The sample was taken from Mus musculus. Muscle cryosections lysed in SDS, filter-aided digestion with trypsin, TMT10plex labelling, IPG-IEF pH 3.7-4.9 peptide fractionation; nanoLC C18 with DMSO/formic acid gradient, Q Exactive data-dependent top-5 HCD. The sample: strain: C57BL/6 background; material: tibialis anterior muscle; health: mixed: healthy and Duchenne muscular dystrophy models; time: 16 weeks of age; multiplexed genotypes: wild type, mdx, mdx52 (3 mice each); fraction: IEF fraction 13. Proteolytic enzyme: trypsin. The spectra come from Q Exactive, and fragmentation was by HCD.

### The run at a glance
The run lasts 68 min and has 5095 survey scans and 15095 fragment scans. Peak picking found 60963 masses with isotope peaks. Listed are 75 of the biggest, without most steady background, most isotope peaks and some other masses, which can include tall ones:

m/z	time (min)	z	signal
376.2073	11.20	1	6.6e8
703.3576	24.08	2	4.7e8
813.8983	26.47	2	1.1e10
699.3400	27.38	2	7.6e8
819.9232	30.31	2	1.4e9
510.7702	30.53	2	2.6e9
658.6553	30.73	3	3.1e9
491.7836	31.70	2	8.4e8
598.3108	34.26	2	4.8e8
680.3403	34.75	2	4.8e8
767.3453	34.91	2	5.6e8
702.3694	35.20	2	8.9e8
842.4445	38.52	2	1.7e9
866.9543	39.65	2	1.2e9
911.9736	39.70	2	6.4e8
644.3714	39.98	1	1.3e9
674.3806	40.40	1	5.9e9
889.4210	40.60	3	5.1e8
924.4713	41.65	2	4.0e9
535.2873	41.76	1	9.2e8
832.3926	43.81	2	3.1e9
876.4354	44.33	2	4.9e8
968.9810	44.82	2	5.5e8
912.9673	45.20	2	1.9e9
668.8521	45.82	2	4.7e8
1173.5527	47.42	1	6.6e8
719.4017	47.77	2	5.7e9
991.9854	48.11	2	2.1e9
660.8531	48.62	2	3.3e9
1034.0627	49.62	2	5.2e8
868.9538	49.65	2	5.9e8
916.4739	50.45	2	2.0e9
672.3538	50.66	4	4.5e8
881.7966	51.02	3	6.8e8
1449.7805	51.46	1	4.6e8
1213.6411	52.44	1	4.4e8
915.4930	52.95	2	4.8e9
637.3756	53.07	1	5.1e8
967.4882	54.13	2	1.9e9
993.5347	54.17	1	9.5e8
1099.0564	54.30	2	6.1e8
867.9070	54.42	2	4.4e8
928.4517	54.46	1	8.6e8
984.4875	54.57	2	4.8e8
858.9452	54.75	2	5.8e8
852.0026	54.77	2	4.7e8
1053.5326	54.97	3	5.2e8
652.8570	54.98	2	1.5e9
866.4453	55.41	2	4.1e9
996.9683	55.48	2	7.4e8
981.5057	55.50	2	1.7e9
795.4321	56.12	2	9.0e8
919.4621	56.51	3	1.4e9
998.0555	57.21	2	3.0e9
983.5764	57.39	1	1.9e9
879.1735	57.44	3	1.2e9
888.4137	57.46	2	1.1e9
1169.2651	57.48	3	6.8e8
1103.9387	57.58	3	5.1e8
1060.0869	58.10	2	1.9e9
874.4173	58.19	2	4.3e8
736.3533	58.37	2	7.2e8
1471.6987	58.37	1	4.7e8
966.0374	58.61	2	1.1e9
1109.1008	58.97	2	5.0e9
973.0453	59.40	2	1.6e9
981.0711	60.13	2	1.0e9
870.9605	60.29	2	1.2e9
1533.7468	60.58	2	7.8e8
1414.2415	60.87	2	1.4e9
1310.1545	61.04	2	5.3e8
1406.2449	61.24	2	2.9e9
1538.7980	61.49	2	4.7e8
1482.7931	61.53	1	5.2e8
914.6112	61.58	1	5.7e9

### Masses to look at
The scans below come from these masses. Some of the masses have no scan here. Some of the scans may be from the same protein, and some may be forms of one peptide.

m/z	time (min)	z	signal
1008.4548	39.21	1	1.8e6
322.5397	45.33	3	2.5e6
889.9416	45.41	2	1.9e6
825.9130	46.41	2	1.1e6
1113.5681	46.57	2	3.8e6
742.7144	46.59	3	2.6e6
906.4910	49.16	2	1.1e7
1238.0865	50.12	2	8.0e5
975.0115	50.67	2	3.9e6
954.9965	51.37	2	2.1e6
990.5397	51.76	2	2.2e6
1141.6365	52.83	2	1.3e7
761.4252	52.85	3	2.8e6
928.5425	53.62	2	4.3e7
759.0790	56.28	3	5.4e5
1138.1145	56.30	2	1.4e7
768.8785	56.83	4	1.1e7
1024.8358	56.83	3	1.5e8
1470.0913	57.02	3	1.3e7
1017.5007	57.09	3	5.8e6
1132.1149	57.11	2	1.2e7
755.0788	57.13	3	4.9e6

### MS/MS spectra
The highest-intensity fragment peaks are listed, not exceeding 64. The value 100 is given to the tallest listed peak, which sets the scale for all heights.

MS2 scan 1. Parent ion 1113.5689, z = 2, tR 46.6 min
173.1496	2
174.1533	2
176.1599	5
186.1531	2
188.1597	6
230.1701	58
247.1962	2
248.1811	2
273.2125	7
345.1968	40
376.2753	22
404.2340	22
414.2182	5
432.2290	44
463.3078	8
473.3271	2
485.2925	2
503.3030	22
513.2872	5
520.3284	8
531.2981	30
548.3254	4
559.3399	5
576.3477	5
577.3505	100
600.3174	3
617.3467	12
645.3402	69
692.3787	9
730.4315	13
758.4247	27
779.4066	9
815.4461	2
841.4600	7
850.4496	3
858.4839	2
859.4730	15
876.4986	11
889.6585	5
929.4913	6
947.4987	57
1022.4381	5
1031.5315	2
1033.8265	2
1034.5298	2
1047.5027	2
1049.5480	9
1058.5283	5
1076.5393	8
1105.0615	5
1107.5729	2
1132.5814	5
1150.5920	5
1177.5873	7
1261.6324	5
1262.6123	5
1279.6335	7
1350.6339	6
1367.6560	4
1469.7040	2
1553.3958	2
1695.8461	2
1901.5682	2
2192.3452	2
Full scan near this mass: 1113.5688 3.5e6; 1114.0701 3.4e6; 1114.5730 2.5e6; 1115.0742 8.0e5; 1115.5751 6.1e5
Ions assigned: cleaved tag = 230.1701, b1 = 345.1968, y1 = 376.2753, a2 = 404.2340, b2-18 = 414.2182, b2 = 432.2290, y2 = 463.3078, a3 = 503.3030, b3-18 = 513.2872, y3 = 520.3284, b3 = 531.2981, y4-18 = 559.3399, y4 = 577.3505, a4 = 617.3467, b4 = 645.3402, y5 = 692.3787, a5 = 730.4315, b5 = 758.4247, y6 = 779.4066, b6-18 = 841.4600, y7 = 850.4496, b6 = 859.4730, y8-18 = 929.4913, y8 = 947.4987, b7-18 = 1031.5315, b7 = 1049.5480, y9-18 = 1058.5283, y9 = 1076.5393, parent-17^2 = 1105.0615, b8-18 = 1132.5814, b8 = 1150.5920, y10 = 1177.5873, b9-18 = 1261.6324, b9-17 = 1262.6123, b9 = 1279.6335, y11-17 = 1350.6339, y11 = 1367.6560, y14 = 1695.8461
Rank 1: [+229.1629]-DSVNLTW[+3.9949]TEPASDGGSK[+229.1629], probability 90%
Source protein: Titin (Ttn, A2ASS6)

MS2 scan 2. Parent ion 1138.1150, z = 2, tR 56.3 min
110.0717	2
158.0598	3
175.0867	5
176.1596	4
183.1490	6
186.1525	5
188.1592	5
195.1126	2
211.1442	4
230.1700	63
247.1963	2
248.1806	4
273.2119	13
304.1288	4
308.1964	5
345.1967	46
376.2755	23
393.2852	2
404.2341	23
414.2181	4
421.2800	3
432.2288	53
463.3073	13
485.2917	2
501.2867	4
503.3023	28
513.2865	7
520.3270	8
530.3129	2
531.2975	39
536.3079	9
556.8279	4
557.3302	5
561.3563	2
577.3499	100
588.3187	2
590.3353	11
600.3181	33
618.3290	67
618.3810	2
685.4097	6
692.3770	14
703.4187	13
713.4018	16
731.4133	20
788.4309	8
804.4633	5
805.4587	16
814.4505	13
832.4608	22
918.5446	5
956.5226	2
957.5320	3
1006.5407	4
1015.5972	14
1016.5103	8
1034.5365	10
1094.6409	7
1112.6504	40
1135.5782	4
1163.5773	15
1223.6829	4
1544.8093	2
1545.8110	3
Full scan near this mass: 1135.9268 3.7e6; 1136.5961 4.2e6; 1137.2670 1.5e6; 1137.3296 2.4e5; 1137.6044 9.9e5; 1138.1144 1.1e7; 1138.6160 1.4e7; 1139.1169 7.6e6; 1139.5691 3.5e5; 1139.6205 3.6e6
Ions assigned: PL-28 internal = 183.1490, PP internal = 195.1126, PL internal = 211.1442, cleaved tag = 230.1700, TW[+15.9949] internal = 304.1288, PPL internal = 308.1964, b1 = 345.1967, y1 = 376.2755, a2 = 404.2341, b2-18 = 414.2181, PPLL internal = 421.2800, b2 = 432.2288, y2 = 463.3073, a3 = 503.3023, b3-18 = 513.2865, y3 = 520.3270, b3 = 531.2975, PPLLD internal = 536.3079, y9^2 = 556.8279, y9^2+i = 557.3302, y4 = 577.3499, a4 = 590.3353, b4-18 = 600.3181, b4 = 618.3290, y5 = 692.3770, a5 = 703.4187, b5-18 = 713.4018, b5 = 731.4133, y6-17 = 788.4309, a6 = 804.4633, y6 = 805.4587, b6-18 = 814.4505, b6 = 832.4608, y7 = 918.5446, a7 = 1006.5407, y8 = 1015.5972, b7 = 1034.5365, y9-18 = 1094.6409, y9 = 1112.6504, a8 = 1135.5782, b8 = 1163.5773, y10-18 = 1223.6829, y12 = 1544.8093
Rank 1: [+229.1629]-DSVSITW[+15.9949]EPPLLDGGSK[+229.1629], probability 90%
Source protein: Titin (Ttn, A2ASS6)

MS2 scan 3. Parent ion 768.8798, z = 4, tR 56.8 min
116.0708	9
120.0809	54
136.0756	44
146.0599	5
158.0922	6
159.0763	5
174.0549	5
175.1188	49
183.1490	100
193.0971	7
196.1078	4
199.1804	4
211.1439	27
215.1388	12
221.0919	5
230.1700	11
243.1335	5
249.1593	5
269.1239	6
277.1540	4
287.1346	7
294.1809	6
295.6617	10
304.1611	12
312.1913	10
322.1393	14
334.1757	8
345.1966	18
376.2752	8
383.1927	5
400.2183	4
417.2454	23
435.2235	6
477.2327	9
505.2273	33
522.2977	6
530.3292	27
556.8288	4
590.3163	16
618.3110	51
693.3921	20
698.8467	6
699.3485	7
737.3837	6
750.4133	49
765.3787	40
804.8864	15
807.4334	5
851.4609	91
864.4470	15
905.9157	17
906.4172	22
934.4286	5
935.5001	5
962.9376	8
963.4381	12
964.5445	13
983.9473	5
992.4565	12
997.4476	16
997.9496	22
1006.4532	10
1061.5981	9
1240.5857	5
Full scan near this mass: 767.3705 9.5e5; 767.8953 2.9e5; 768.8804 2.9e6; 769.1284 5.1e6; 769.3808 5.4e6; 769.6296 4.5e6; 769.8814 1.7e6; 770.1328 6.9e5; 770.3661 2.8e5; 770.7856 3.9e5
Ions assigned: imm(F) = 120.0809, imm(Y) = 136.0756, y1-17 = 158.0922, TG internal = 159.0763, y1 = 175.1188, PI-28 internal = 183.1490, GY-28 internal = 193.0971, PI internal = 211.1439, IT internal = 215.1388, GY internal = 221.0919, cleaved tag = 230.1700, IE internal = 243.1335, YL-28 internal = 249.1593, YL internal = 277.1540, y2-17 = 287.1346, PIT-18 internal = 294.1809, y2 = 304.1611, PIT internal = 312.1913, TGY internal = 322.1393, GYL internal = 334.1757, b1 = 345.1966, y3-17 = 400.2183, y3 = 417.2454, ITGY internal = 435.2235, a2 = 477.2327, b2 = 505.2273, y9-18^2 = 522.2977, y4 = 530.3292, a3 = 590.3163, b3 = 618.3110, y5 = 693.3921, b9^2 = 698.8467, b9^2+i = 699.3485, a4 = 737.3837, y6 = 750.4133, b4 = 765.3787, b11^2 = 804.8864, y7 = 851.4609, b5 = 864.4470, b13^2 = 905.9157, b13^2+i = 906.4172, b14^2 = 934.4286, b15^2 = 962.9376, b15^2+i = 963.4381, y8 = 964.5445, b16-18^2 = 997.4476, b16-18^2+i = 997.9496, b16^2 = 1006.4532, y9 = 1061.5981, b8 = 1240.5857
Rank 1: [+229.1629]-DC[+57.0215]IFVAW[+3.9949]DRPDSDGGSPITGYLIER, probability 85%
Source protein: Titin (Ttn, A2ASS6)

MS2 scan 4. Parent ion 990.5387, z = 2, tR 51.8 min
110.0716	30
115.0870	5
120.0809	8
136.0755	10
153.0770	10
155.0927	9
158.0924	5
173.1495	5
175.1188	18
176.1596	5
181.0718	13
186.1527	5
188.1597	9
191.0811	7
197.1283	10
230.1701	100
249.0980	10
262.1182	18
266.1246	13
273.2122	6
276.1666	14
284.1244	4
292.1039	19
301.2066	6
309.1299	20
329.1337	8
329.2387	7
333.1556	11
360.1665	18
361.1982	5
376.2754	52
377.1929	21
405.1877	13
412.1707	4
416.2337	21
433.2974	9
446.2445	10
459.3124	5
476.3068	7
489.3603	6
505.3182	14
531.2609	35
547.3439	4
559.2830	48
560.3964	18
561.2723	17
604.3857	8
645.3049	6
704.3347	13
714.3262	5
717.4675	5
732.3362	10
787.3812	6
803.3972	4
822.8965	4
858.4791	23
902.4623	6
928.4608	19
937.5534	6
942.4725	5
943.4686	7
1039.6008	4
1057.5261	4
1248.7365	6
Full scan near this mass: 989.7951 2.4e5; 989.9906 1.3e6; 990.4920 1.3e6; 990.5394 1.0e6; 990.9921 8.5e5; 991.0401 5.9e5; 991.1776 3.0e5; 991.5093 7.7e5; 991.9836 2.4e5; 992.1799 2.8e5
Ions assigned: imm(Y) = 136.0755, cleaved tag = 230.1701, a1 = 273.2122, b1 = 301.2066, y1 = 376.2754, b2 = 416.2337, y2 = 505.3182, b3 = 531.2609, y3 = 604.3857, b5 = 645.3049, b6-18 = 714.3262, y4 = 717.4675, b6 = 732.3362, y6 = 937.5534, b8 = 942.4725, y9 = 1248.7365
Rank 1: [+229.1629]-ADDGGSPITGYLVEK[+229.1629], probability 99%
Source protein: Titin (Ttn, A2ASS6)

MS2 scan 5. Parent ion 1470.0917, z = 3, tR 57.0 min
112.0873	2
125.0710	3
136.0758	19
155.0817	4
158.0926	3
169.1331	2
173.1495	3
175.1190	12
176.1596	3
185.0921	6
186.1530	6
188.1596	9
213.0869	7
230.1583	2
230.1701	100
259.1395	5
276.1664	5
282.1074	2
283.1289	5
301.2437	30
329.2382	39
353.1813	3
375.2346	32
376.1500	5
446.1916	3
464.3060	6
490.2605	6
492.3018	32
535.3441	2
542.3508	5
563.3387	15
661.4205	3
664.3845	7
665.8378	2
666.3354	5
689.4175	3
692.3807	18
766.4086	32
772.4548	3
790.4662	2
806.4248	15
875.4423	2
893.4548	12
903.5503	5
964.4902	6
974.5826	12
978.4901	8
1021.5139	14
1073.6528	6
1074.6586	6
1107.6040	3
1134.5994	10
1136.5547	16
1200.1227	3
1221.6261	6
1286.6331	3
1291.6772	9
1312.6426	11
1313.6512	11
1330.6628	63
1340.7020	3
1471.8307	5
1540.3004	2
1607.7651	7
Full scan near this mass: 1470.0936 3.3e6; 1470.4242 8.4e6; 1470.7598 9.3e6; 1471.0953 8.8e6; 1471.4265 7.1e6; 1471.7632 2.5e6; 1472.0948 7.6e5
Ions assigned: imm(R-17) = 112.0873, imm(Y) = 136.0758, PG internal = 155.0817, y1-17 = 158.0926, y1 = 175.1190, SP internal = 185.0921, DP internal = 213.0869, cleaved tag = 230.1701, y2-17 = 259.1395, y2 = 276.1664, a1 = 301.2437, b1 = 329.2382, PPGT internal = 353.1813, y3 = 375.2346, PDY internal = 376.1500, a2 = 464.3060, y4 = 490.2605, b2 = 492.3018, a3 = 535.3441, PSK[+229.1629] internal = 542.3508, b3 = 563.3387, a4 = 664.3845, y12^2 = 665.8378, PSK[+229.1629]F internal = 689.4175, b4 = 692.3807, y6 = 766.4086, PSK[+229.1629]FT internal = 790.4662, b5 = 806.4248, b6-18 = 875.4423, b6 = 893.4548, PSK[+229.1629]FTL internal = 903.5503, b7 = 964.4902, y8 = 978.4901, b8 = 1021.5139, b9 = 1134.5994, y10 = 1136.5547, b10 = 1221.6261, y12-18 = 1312.6426, y12-18+i = 1313.6512, y12 = 1330.6628, b22^2 = 1340.7020, b14 = 1607.7651
Rank 1: [+229.1629]-VYAENSAGLSSPSDPSK[+229.1629]FTLAVSPVDPPGTPDYIDVTR, probability 99%
Source protein: Titin (Ttn, A2ASS6)

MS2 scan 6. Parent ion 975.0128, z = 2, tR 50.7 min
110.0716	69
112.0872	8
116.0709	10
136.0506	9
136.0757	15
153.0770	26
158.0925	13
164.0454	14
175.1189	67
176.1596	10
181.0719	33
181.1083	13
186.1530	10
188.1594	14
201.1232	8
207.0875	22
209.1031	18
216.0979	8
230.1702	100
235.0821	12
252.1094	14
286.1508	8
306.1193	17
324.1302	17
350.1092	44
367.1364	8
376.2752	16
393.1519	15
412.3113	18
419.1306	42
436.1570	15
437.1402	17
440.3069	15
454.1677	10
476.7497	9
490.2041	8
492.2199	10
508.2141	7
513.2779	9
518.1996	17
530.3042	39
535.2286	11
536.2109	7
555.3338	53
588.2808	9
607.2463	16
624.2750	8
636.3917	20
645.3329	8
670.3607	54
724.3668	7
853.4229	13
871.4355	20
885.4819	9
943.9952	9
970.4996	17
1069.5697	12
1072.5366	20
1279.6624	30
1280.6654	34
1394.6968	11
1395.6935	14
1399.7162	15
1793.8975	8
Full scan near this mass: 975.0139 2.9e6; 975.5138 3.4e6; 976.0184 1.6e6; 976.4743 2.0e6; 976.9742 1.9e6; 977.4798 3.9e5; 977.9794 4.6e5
Ions assigned: imm(R-17) = 112.0872, imm(Y) = 136.0757, y1-17 = 158.0925, y1 = 175.1189, cleaved tag = 230.1702, y2-18 = 286.1508, a2 = 412.3113, b2 = 440.3069, b3 = 555.3338, b4 = 670.3607, b7-18 = 853.4229, b7 = 871.4355, b8 = 970.4996, b9 = 1069.5697, y12 = 1279.6624, y12+i = 1280.6654, y13 = 1394.6968, y13+i = 1395.6935
Rank 1: [+229.1629]-PLDDGGSVVTNYVVER, probability 90%
Source protein: Titin (Ttn, A2ASS6)

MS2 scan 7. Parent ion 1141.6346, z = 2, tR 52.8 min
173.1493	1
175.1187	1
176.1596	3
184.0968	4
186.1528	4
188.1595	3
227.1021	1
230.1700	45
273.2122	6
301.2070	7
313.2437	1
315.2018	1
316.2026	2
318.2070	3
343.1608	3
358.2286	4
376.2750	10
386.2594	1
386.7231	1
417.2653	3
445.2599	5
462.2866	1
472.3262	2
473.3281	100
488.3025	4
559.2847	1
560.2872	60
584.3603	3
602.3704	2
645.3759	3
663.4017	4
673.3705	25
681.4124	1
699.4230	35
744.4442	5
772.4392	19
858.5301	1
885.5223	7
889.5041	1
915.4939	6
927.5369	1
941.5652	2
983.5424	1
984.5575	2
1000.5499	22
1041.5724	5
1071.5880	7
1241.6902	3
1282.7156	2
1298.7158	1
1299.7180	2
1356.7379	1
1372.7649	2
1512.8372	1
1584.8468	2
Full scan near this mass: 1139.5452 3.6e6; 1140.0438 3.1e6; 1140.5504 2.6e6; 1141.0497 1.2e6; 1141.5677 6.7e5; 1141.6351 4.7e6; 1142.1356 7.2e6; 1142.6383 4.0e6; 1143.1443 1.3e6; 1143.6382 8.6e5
Ions assigned: PE internal = 227.1021, cleaved tag = 230.1700, a1 = 273.2122, b1 = 301.2070, GGK[+100.0160] internal = 343.1608, b2 = 358.2286, y1 = 376.2750, a3 = 417.2653, b3 = 445.2599, y2 = 473.3281, b4 = 560.2872, y3-18 = 584.3603, y3 = 602.3704, a5 = 645.3759, b5 = 673.3705, y4-18 = 681.4124, y4 = 699.4230, a6 = 744.4442, b6 = 772.4392, b7 = 885.5223, y5 = 927.5369, y6 = 984.5575, b8 = 1000.5499, y7 = 1041.5724, b9 = 1071.5880, b11 = 1241.6902, y10 = 1282.7156, b12 = 1298.7158, b12+i = 1299.7180
Rank 1: [+229.1629]-AGSDLVLDAAVGGK[+100.0160]PEPK[+229.1629], probability 90%
Source protein: Titin (Ttn, A2ASS6)

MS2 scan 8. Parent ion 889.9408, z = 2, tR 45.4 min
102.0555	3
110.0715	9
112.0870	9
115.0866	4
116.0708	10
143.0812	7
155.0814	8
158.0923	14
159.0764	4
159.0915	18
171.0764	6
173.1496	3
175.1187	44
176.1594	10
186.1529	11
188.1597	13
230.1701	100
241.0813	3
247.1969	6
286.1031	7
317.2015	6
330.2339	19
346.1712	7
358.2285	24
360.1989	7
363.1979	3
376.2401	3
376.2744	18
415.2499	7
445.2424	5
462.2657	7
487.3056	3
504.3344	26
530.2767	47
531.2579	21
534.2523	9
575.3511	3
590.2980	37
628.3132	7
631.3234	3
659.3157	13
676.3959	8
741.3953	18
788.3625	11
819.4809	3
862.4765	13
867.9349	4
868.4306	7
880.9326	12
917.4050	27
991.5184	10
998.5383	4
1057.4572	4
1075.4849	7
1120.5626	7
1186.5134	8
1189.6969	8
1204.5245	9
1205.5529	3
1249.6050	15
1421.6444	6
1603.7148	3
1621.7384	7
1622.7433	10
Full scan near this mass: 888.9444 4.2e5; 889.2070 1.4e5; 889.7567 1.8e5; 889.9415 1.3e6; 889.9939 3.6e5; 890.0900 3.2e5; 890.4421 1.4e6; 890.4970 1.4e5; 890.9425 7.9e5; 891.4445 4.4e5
Ions assigned: imm(E) = 102.0555, imm(R-17) = 112.0870, y1-17 = 158.0923, imm(W) = 159.0915, y1 = 175.1187, cleaved tag = 230.1701, a1 = 330.2339, y3-17 = 346.1712, b1 = 358.2285, y3 = 363.1979, b2 = 415.2499, y4-17 = 445.2424, y4 = 462.2657, b3 = 530.2767, y5 = 575.3511, a4 = 631.3234, b4 = 659.3157, y6 = 676.3959, b5 = 788.3625, y7 = 862.4765, parent-18^2 = 880.9326, b6 = 917.4050, y8 = 991.5184, y9 = 1120.5626, b8-18 = 1186.5134, b8 = 1204.5245, y10 = 1249.6050, y12 = 1421.6444
Rank 1: [+229.1629]-QGDEEEWTIVSTR, probability 99%
Source protein: Titin (Ttn, A2ASS6)

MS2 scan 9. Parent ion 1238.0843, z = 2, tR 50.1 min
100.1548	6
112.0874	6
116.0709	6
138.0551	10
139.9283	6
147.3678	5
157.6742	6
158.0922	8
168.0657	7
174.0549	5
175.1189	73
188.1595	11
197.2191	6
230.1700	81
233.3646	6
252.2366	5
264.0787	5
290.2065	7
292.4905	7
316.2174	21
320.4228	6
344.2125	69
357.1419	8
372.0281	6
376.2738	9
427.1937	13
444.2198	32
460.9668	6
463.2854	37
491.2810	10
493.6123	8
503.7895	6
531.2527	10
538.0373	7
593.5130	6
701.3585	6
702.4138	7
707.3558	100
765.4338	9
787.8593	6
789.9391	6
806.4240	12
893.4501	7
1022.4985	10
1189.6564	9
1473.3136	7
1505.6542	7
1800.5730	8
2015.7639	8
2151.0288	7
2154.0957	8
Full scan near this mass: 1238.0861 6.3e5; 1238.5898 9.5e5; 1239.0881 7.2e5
Ions assigned: imm(R-17) = 112.0874, y1-17 = 158.0922, y1 = 175.1189, cleaved tag = 230.1700, a1 = 316.2174, b1 = 344.2125, SPGD internal = 357.1419, y4-17 = 427.1937, y4 = 444.2198, a2 = 463.2854, b2 = 491.2810, y5 = 531.2527, y7 = 701.3585, b4 = 707.3558, b5 = 806.4240, b6 = 893.4501, b7 = 1022.4985
Rank 1: [+229.1629]-NFTDVSEC[+57.0215]QYTVTGLSPGDR, probability 99%
Source protein: Titin (Ttn, A2ASS6)

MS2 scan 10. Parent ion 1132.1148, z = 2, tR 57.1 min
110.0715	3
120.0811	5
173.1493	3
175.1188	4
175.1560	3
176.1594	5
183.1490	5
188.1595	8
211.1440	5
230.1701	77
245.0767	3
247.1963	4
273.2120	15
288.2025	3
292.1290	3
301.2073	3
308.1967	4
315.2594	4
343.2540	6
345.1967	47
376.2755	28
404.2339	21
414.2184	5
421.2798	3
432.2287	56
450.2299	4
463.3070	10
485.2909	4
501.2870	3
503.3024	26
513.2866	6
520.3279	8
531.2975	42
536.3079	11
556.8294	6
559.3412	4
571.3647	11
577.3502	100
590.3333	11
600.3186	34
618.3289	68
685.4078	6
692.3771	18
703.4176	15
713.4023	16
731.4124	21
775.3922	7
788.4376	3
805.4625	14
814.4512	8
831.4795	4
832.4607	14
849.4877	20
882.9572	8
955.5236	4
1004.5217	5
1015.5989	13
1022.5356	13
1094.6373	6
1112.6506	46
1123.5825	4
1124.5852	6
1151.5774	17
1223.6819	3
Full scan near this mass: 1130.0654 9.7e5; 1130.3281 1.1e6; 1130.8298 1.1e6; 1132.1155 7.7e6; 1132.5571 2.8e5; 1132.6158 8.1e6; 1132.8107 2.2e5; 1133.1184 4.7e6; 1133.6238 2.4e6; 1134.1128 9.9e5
Against scan 2, this peptide measures about 12.00 Da lighter. Shared peaks include scan 2's y2, y3, y4, y5, y6, y8, y9 and y9^2. Shifted by that mass: scan 2's b7 to 1022.5356, b8 to 1151.5774.
Ions assigned: PL-28 internal = 183.1490, PL internal = 211.1440, cleaved tag = 230.1701, TW[+3.9949] internal = 292.1290, PPL internal = 308.1967, b1 = 345.1967, y1 = 376.2755, a2 = 404.2339, b2-18 = 414.2184, PPLL internal = 421.2798, b2 = 432.2287, y2 = 463.3070, a3 = 503.3024, b3-18 = 513.2866, y3 = 520.3279, b3 = 531.2975, PPLLD internal = 536.3079, y9^2 = 556.8294, y4-18 = 559.3412, y4 = 577.3502, a4 = 590.3333, b4-18 = 600.3186, b4 = 618.3289, y5 = 692.3771, a5 = 703.4176, b5-18 = 713.4023, b5 = 731.4124, y6-17 = 788.4376, y6 = 805.4625, b6-18 = 814.4512, b6 = 832.4607, b7-18 = 1004.5217, y8 = 1015.5989, b7 = 1022.5356, y9-18 = 1094.6373, y9 = 1112.6506, a8 = 1123.5825, b8 = 1151.5774, y10-18 = 1223.6819
Rank 1: [+229.1629]-DSVSITW[+3.9949]EPPLLDGGSK[+229.1629], probability 90%
Source protein: Titin (Ttn, A2ASS6)

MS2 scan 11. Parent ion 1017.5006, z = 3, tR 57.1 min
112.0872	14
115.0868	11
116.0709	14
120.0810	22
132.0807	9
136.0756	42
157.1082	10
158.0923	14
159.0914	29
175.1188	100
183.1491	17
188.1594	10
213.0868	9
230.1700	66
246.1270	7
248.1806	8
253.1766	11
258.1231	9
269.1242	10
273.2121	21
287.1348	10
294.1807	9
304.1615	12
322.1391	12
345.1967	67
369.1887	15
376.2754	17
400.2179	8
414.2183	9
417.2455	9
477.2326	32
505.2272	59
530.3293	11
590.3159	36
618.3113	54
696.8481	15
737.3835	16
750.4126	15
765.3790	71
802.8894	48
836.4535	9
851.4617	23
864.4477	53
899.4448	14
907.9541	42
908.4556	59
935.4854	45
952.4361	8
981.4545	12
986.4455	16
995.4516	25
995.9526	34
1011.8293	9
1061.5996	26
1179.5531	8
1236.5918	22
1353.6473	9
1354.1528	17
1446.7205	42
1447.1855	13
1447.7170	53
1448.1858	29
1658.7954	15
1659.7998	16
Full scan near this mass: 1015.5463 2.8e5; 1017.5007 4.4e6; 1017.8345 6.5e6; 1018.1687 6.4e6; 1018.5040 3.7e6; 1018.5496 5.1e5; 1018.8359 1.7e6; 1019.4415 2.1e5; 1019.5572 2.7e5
Ions assigned: imm(R-17) = 112.0872, imm(F) = 120.0810, imm(Y) = 136.0756, y1-18 = 157.1082, y1-17 = 158.0923, imm(W) = 159.0914, y1 = 175.1188, PD internal = 213.0868, cleaved tag = 230.1700, AW internal = 258.1231, y2-17 = 287.1348, y2 = 304.1615, TGY internal = 322.1391, b1 = 345.1967, DRP internal = 369.1887, y3-17 = 400.2179, y3 = 417.2455, a2 = 477.2326, b2 = 505.2272, y4 = 530.3293, a3 = 590.3159, b3 = 618.3113, b9^2 = 696.8481, a4 = 737.3835, y6 = 750.4126, b4 = 765.3790, b11^2 = 802.8894, a5 = 836.4535, y7 = 851.4617, b5 = 864.4477, y17-17^2 = 899.4448, y17^2 = 907.9541, y17^2+i = 908.4556, b6 = 935.4854, b16-18^2 = 986.4455, b16^2 = 995.4516, b16^2+i = 995.9526, parent-17^3 = 1011.8293, y9 = 1061.5996, b20^2 = 1179.5531, b8 = 1236.5918, y24^2 = 1353.6473, y24^2+i = 1354.1528, y14 = 1446.7205, y14+i = 1447.7170, y16 = 1658.7954, y16+i = 1659.7998
Rank 1: [+229.1629]-DC[+57.0215]IFVAWDRPDSD[-18.0106]GGSPITGYLIER, probability 45%; alternatively [+229.1629]-DC[+57.0215]IFVAWDRPDSDGGS[-18.0106]PITGYLIER, probability 20%; alternatively [+229.1629]-DC[+57.0215]IFVAWDRPDS[-18.0106]DGGSPITGYLIER, probability 20%
Too few site-determining ions to place the modification firmly.
Source protein: Titin (Ttn, A2ASS6)

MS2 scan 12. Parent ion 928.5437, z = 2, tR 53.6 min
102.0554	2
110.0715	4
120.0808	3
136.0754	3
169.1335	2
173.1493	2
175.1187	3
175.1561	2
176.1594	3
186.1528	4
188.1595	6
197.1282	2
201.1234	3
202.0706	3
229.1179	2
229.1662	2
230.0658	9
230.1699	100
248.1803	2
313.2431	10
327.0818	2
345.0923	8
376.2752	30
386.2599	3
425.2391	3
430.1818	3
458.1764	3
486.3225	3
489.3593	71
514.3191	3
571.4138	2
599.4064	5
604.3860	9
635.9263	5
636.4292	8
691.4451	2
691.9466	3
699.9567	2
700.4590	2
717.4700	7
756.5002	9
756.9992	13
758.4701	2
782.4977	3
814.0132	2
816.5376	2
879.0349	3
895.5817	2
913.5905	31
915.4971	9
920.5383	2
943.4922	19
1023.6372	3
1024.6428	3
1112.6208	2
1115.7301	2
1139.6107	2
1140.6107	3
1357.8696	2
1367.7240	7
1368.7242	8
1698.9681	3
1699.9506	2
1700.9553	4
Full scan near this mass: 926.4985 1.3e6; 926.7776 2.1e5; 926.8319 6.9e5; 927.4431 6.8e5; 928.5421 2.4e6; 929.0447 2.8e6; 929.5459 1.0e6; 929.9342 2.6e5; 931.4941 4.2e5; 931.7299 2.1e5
Ions assigned: imm(E) = 102.0554, cleaved tag = 230.1699, y1 = 376.2752, K[+100.0160]PV internal = 425.2391, y2 = 489.3593, y3 = 604.3860, y4 = 717.4700, y5 = 816.5376, y6-18 = 895.5817, y6 = 913.5905, a5 = 915.4971, b5 = 943.4922, b7 = 1139.6107, b9 = 1367.7240, b9+i = 1368.7242
Rank 1: [+229.1629]-EDLQK[+100.0160]PVLDLK[+229.1629], probability 90%
Source protein: Titin (Ttn, A2ASS6)

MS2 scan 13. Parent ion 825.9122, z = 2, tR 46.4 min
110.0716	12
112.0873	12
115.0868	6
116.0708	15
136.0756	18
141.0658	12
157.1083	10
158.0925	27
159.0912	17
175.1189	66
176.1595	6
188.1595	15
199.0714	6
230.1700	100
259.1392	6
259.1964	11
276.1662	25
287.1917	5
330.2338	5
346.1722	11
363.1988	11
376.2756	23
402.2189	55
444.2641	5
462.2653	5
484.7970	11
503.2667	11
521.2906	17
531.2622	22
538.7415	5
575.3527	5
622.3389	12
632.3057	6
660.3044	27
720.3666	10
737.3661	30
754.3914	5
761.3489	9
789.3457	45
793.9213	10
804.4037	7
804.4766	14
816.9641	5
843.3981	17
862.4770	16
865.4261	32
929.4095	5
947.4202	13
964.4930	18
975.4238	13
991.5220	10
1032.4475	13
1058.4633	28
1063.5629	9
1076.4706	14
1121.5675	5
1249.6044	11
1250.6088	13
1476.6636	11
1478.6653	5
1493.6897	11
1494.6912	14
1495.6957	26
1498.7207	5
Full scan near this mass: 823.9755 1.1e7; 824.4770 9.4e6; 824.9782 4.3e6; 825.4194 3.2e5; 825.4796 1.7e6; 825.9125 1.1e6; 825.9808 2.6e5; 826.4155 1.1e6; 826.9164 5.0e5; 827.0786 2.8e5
Compared with scan 8, this peptide measures about 128.06 Da lighter. Recurring here: scan 8's y1, y3, y4, y5, y7, y8 and y10. Moved by the same mass: that scan's b2 to 287.1917 (b1 here), b3 to 402.2189 (b2 here), b4 to 531.2622 (b3 here), b5 to 660.3044 (b4 here), b6 to 789.3457 (b5 here).
Ions assigned: imm(R-17) = 112.0873, y1-18 = 157.1083, y1-17 = 158.0925, imm(W) = 159.0912, y1 = 175.1189, cleaved tag = 230.1700, y2-17 = 259.1392, a1 = 259.1964, y2 = 276.1662, b1 = 287.1917, y3-17 = 346.1722, y3 = 363.1988, b2 = 402.2189, y4 = 462.2653, a3 = 503.2667, b3 = 531.2622, y5 = 575.3527, a4 = 632.3057, b4 = 660.3044, a5 = 761.3489, b5 = 789.3457, y7 = 862.4770, b6 = 975.4238, y8 = 991.5220, b7-18 = 1058.4633, b7 = 1076.4706, y10 = 1249.6044, y10+i = 1250.6088
Rank 1: [+229.1629]-GDEEEWTIVSTR, probability 99%
Source protein: Titin (Ttn, A2ASS6)

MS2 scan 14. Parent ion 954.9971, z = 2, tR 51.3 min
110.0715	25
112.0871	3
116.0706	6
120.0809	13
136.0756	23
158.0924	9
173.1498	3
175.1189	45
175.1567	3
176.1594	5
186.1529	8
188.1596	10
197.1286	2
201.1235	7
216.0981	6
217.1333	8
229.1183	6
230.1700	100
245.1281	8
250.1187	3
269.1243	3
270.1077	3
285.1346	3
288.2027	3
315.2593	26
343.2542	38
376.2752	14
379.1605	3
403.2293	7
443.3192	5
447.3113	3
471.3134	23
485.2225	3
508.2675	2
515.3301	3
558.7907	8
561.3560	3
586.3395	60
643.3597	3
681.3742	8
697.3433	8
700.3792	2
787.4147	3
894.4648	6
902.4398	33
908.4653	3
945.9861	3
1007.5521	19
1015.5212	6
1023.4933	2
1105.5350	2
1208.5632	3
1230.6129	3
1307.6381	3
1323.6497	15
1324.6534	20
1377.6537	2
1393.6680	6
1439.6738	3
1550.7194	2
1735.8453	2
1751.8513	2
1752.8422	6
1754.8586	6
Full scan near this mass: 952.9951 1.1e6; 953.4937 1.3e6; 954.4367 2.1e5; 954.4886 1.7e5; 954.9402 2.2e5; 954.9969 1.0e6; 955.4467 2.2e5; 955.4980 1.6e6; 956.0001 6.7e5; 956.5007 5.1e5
Ions assigned: imm(R-17) = 112.0871, imm(Y) = 136.0756, y1-17 = 158.0924, y1 = 175.1189, DI-28 internal = 201.1235, TN internal = 216.0981, DI internal = 229.1183, cleaved tag = 230.1700, a1 = 315.2593, b1 = 343.2542, TNY internal = 379.1605, y3 = 403.2293, a2 = 443.3192, b2 = 471.3134, b3 = 586.3395, b4 = 643.3597, b5 = 700.3792, b6 = 787.4147, y7 = 894.4648, b7 = 902.4398, parent-18^2 = 945.9861, y8 = 1007.5521, b8 = 1015.5212, b10 = 1230.6129, y12 = 1323.6497, y12+i = 1324.6534, b11 = 1393.6680
Rank 1: [+229.1629]-LQDGGSDITNYIVER, probability 99%
Source protein: Titin (Ttn, A2ASS6)

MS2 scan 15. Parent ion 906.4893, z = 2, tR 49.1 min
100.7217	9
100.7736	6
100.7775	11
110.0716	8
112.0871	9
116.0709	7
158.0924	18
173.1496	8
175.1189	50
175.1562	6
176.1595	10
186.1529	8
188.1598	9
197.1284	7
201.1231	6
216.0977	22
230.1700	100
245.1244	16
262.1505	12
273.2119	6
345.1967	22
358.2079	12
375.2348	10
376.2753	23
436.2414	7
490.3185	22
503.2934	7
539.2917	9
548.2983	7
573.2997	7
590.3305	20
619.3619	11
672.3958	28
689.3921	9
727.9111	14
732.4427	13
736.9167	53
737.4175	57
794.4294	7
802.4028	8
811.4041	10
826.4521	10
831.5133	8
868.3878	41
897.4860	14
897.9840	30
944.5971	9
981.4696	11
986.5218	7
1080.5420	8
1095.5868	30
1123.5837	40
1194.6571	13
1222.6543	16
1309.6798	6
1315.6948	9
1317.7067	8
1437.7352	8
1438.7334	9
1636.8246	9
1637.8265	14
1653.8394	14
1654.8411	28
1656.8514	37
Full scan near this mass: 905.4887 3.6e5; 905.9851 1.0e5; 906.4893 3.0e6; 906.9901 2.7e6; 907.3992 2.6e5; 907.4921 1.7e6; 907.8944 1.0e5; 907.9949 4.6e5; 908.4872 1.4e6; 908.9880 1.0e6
Ions assigned: cleaved tag = 230.1700, b1 = 345.1967, y1 = 376.2753, y2 = 490.3185, y3 = 619.3619, y4 = 732.4427, y5 = 831.5133, b6 = 868.3878, parent-18^2 = 897.4860, parent-17^2 = 897.9840, y6 = 944.5971, b7 = 981.4696, b8 = 1080.5420
Rank 1: [+229.1629]-DSGTYDLVLENK[+229.1629], probability 99%
Source protein: Titin (Ttn, A2ASS6)

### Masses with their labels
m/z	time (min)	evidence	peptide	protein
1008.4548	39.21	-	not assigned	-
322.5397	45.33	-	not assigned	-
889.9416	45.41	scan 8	[+229.1629]-QGDEEEWTIVSTR	Ttn
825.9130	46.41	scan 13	[+229.1629]-GDEEEWTIVSTR	Ttn
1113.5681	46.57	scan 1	[+229.1629]-DSVNLTW[+3.9949]TEPASDGGSK[+229.1629]	Ttn
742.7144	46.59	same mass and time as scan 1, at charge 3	[+229.1629]-DSVNLTW[+3.9949]TEPASDGGSK[+229.1629]	Ttn
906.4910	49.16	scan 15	[+229.1629]-DSGTYDLVLENK[+229.1629]	Ttn
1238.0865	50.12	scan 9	[+229.1629]-NFTDVSEC[+57.0215]QYTVTGLSPGDR	Ttn
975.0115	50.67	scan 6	[+229.1629]-PLDDGGSVVTNYVVER	Ttn
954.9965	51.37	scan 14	[+229.1629]-LQDGGSDITNYIVER	Ttn
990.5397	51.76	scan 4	[+229.1629]-ADDGGSPITGYLVEK[+229.1629]	Ttn
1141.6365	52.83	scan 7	[+229.1629]-AGSDLVLDAAVGGK[+100.0160]PEPK[+229.1629]	Ttn
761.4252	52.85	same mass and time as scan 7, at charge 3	[+229.1629]-AGSDLVLDAAVGGK[+100.0160]PEPK[+229.1629]	Ttn
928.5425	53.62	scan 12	[+229.1629]-EDLQK[+100.0160]PVLDLK[+229.1629]	Ttn
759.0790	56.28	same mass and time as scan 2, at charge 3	[+229.1629]-DSVSITW[+15.9949]EPPLLDGGSK[+229.1629]	Ttn
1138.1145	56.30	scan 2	[+229.1629]-DSVSITW[+15.9949]EPPLLDGGSK[+229.1629]	Ttn
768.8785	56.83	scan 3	[+229.1629]-DC[+57.0215]IFVAW[+3.9949]DRPDSDGGSPITGYLIER	Ttn
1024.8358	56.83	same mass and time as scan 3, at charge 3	[+229.1629]-DC[+57.0215]IFVAW[+3.9949]DRPDSDGGSPITGYLIER	Ttn
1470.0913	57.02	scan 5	[+229.1629]-VYAENSAGLSSPSDPSK[+229.1629]FTLAVSPVDPPGTPDYIDVTR	Ttn
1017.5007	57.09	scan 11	[+229.1629]-DC[+57.0215]IFVAWDRPDSD[-18.0106]GGSPITGYLIER (site uncertain)	Ttn
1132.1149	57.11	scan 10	[+229.1629]-DSVSITW[+3.9949]EPPLLDGGSK[+229.1629]	Ttn
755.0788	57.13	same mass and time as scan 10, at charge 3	[+229.1629]-DSVSITW[+3.9949]EPPLLDGGSK[+229.1629]	Ttn

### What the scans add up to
- Scans 1, 2, 3, 4, 5, 6, 7, 8, 9, 10, 11, 12, 13, 14 and 15: 13 peptides of Titin (Ttn, A2ASS6). These scans cover residues 19122-19137, 19985-19995, 20895-20919, 21301-21315, 24451-24465, 24837-24853, 28996-29008, 29620-29657, 29693-29712, 30850-30867, 31990-32001 and 32925-32941 of its 35213 residues.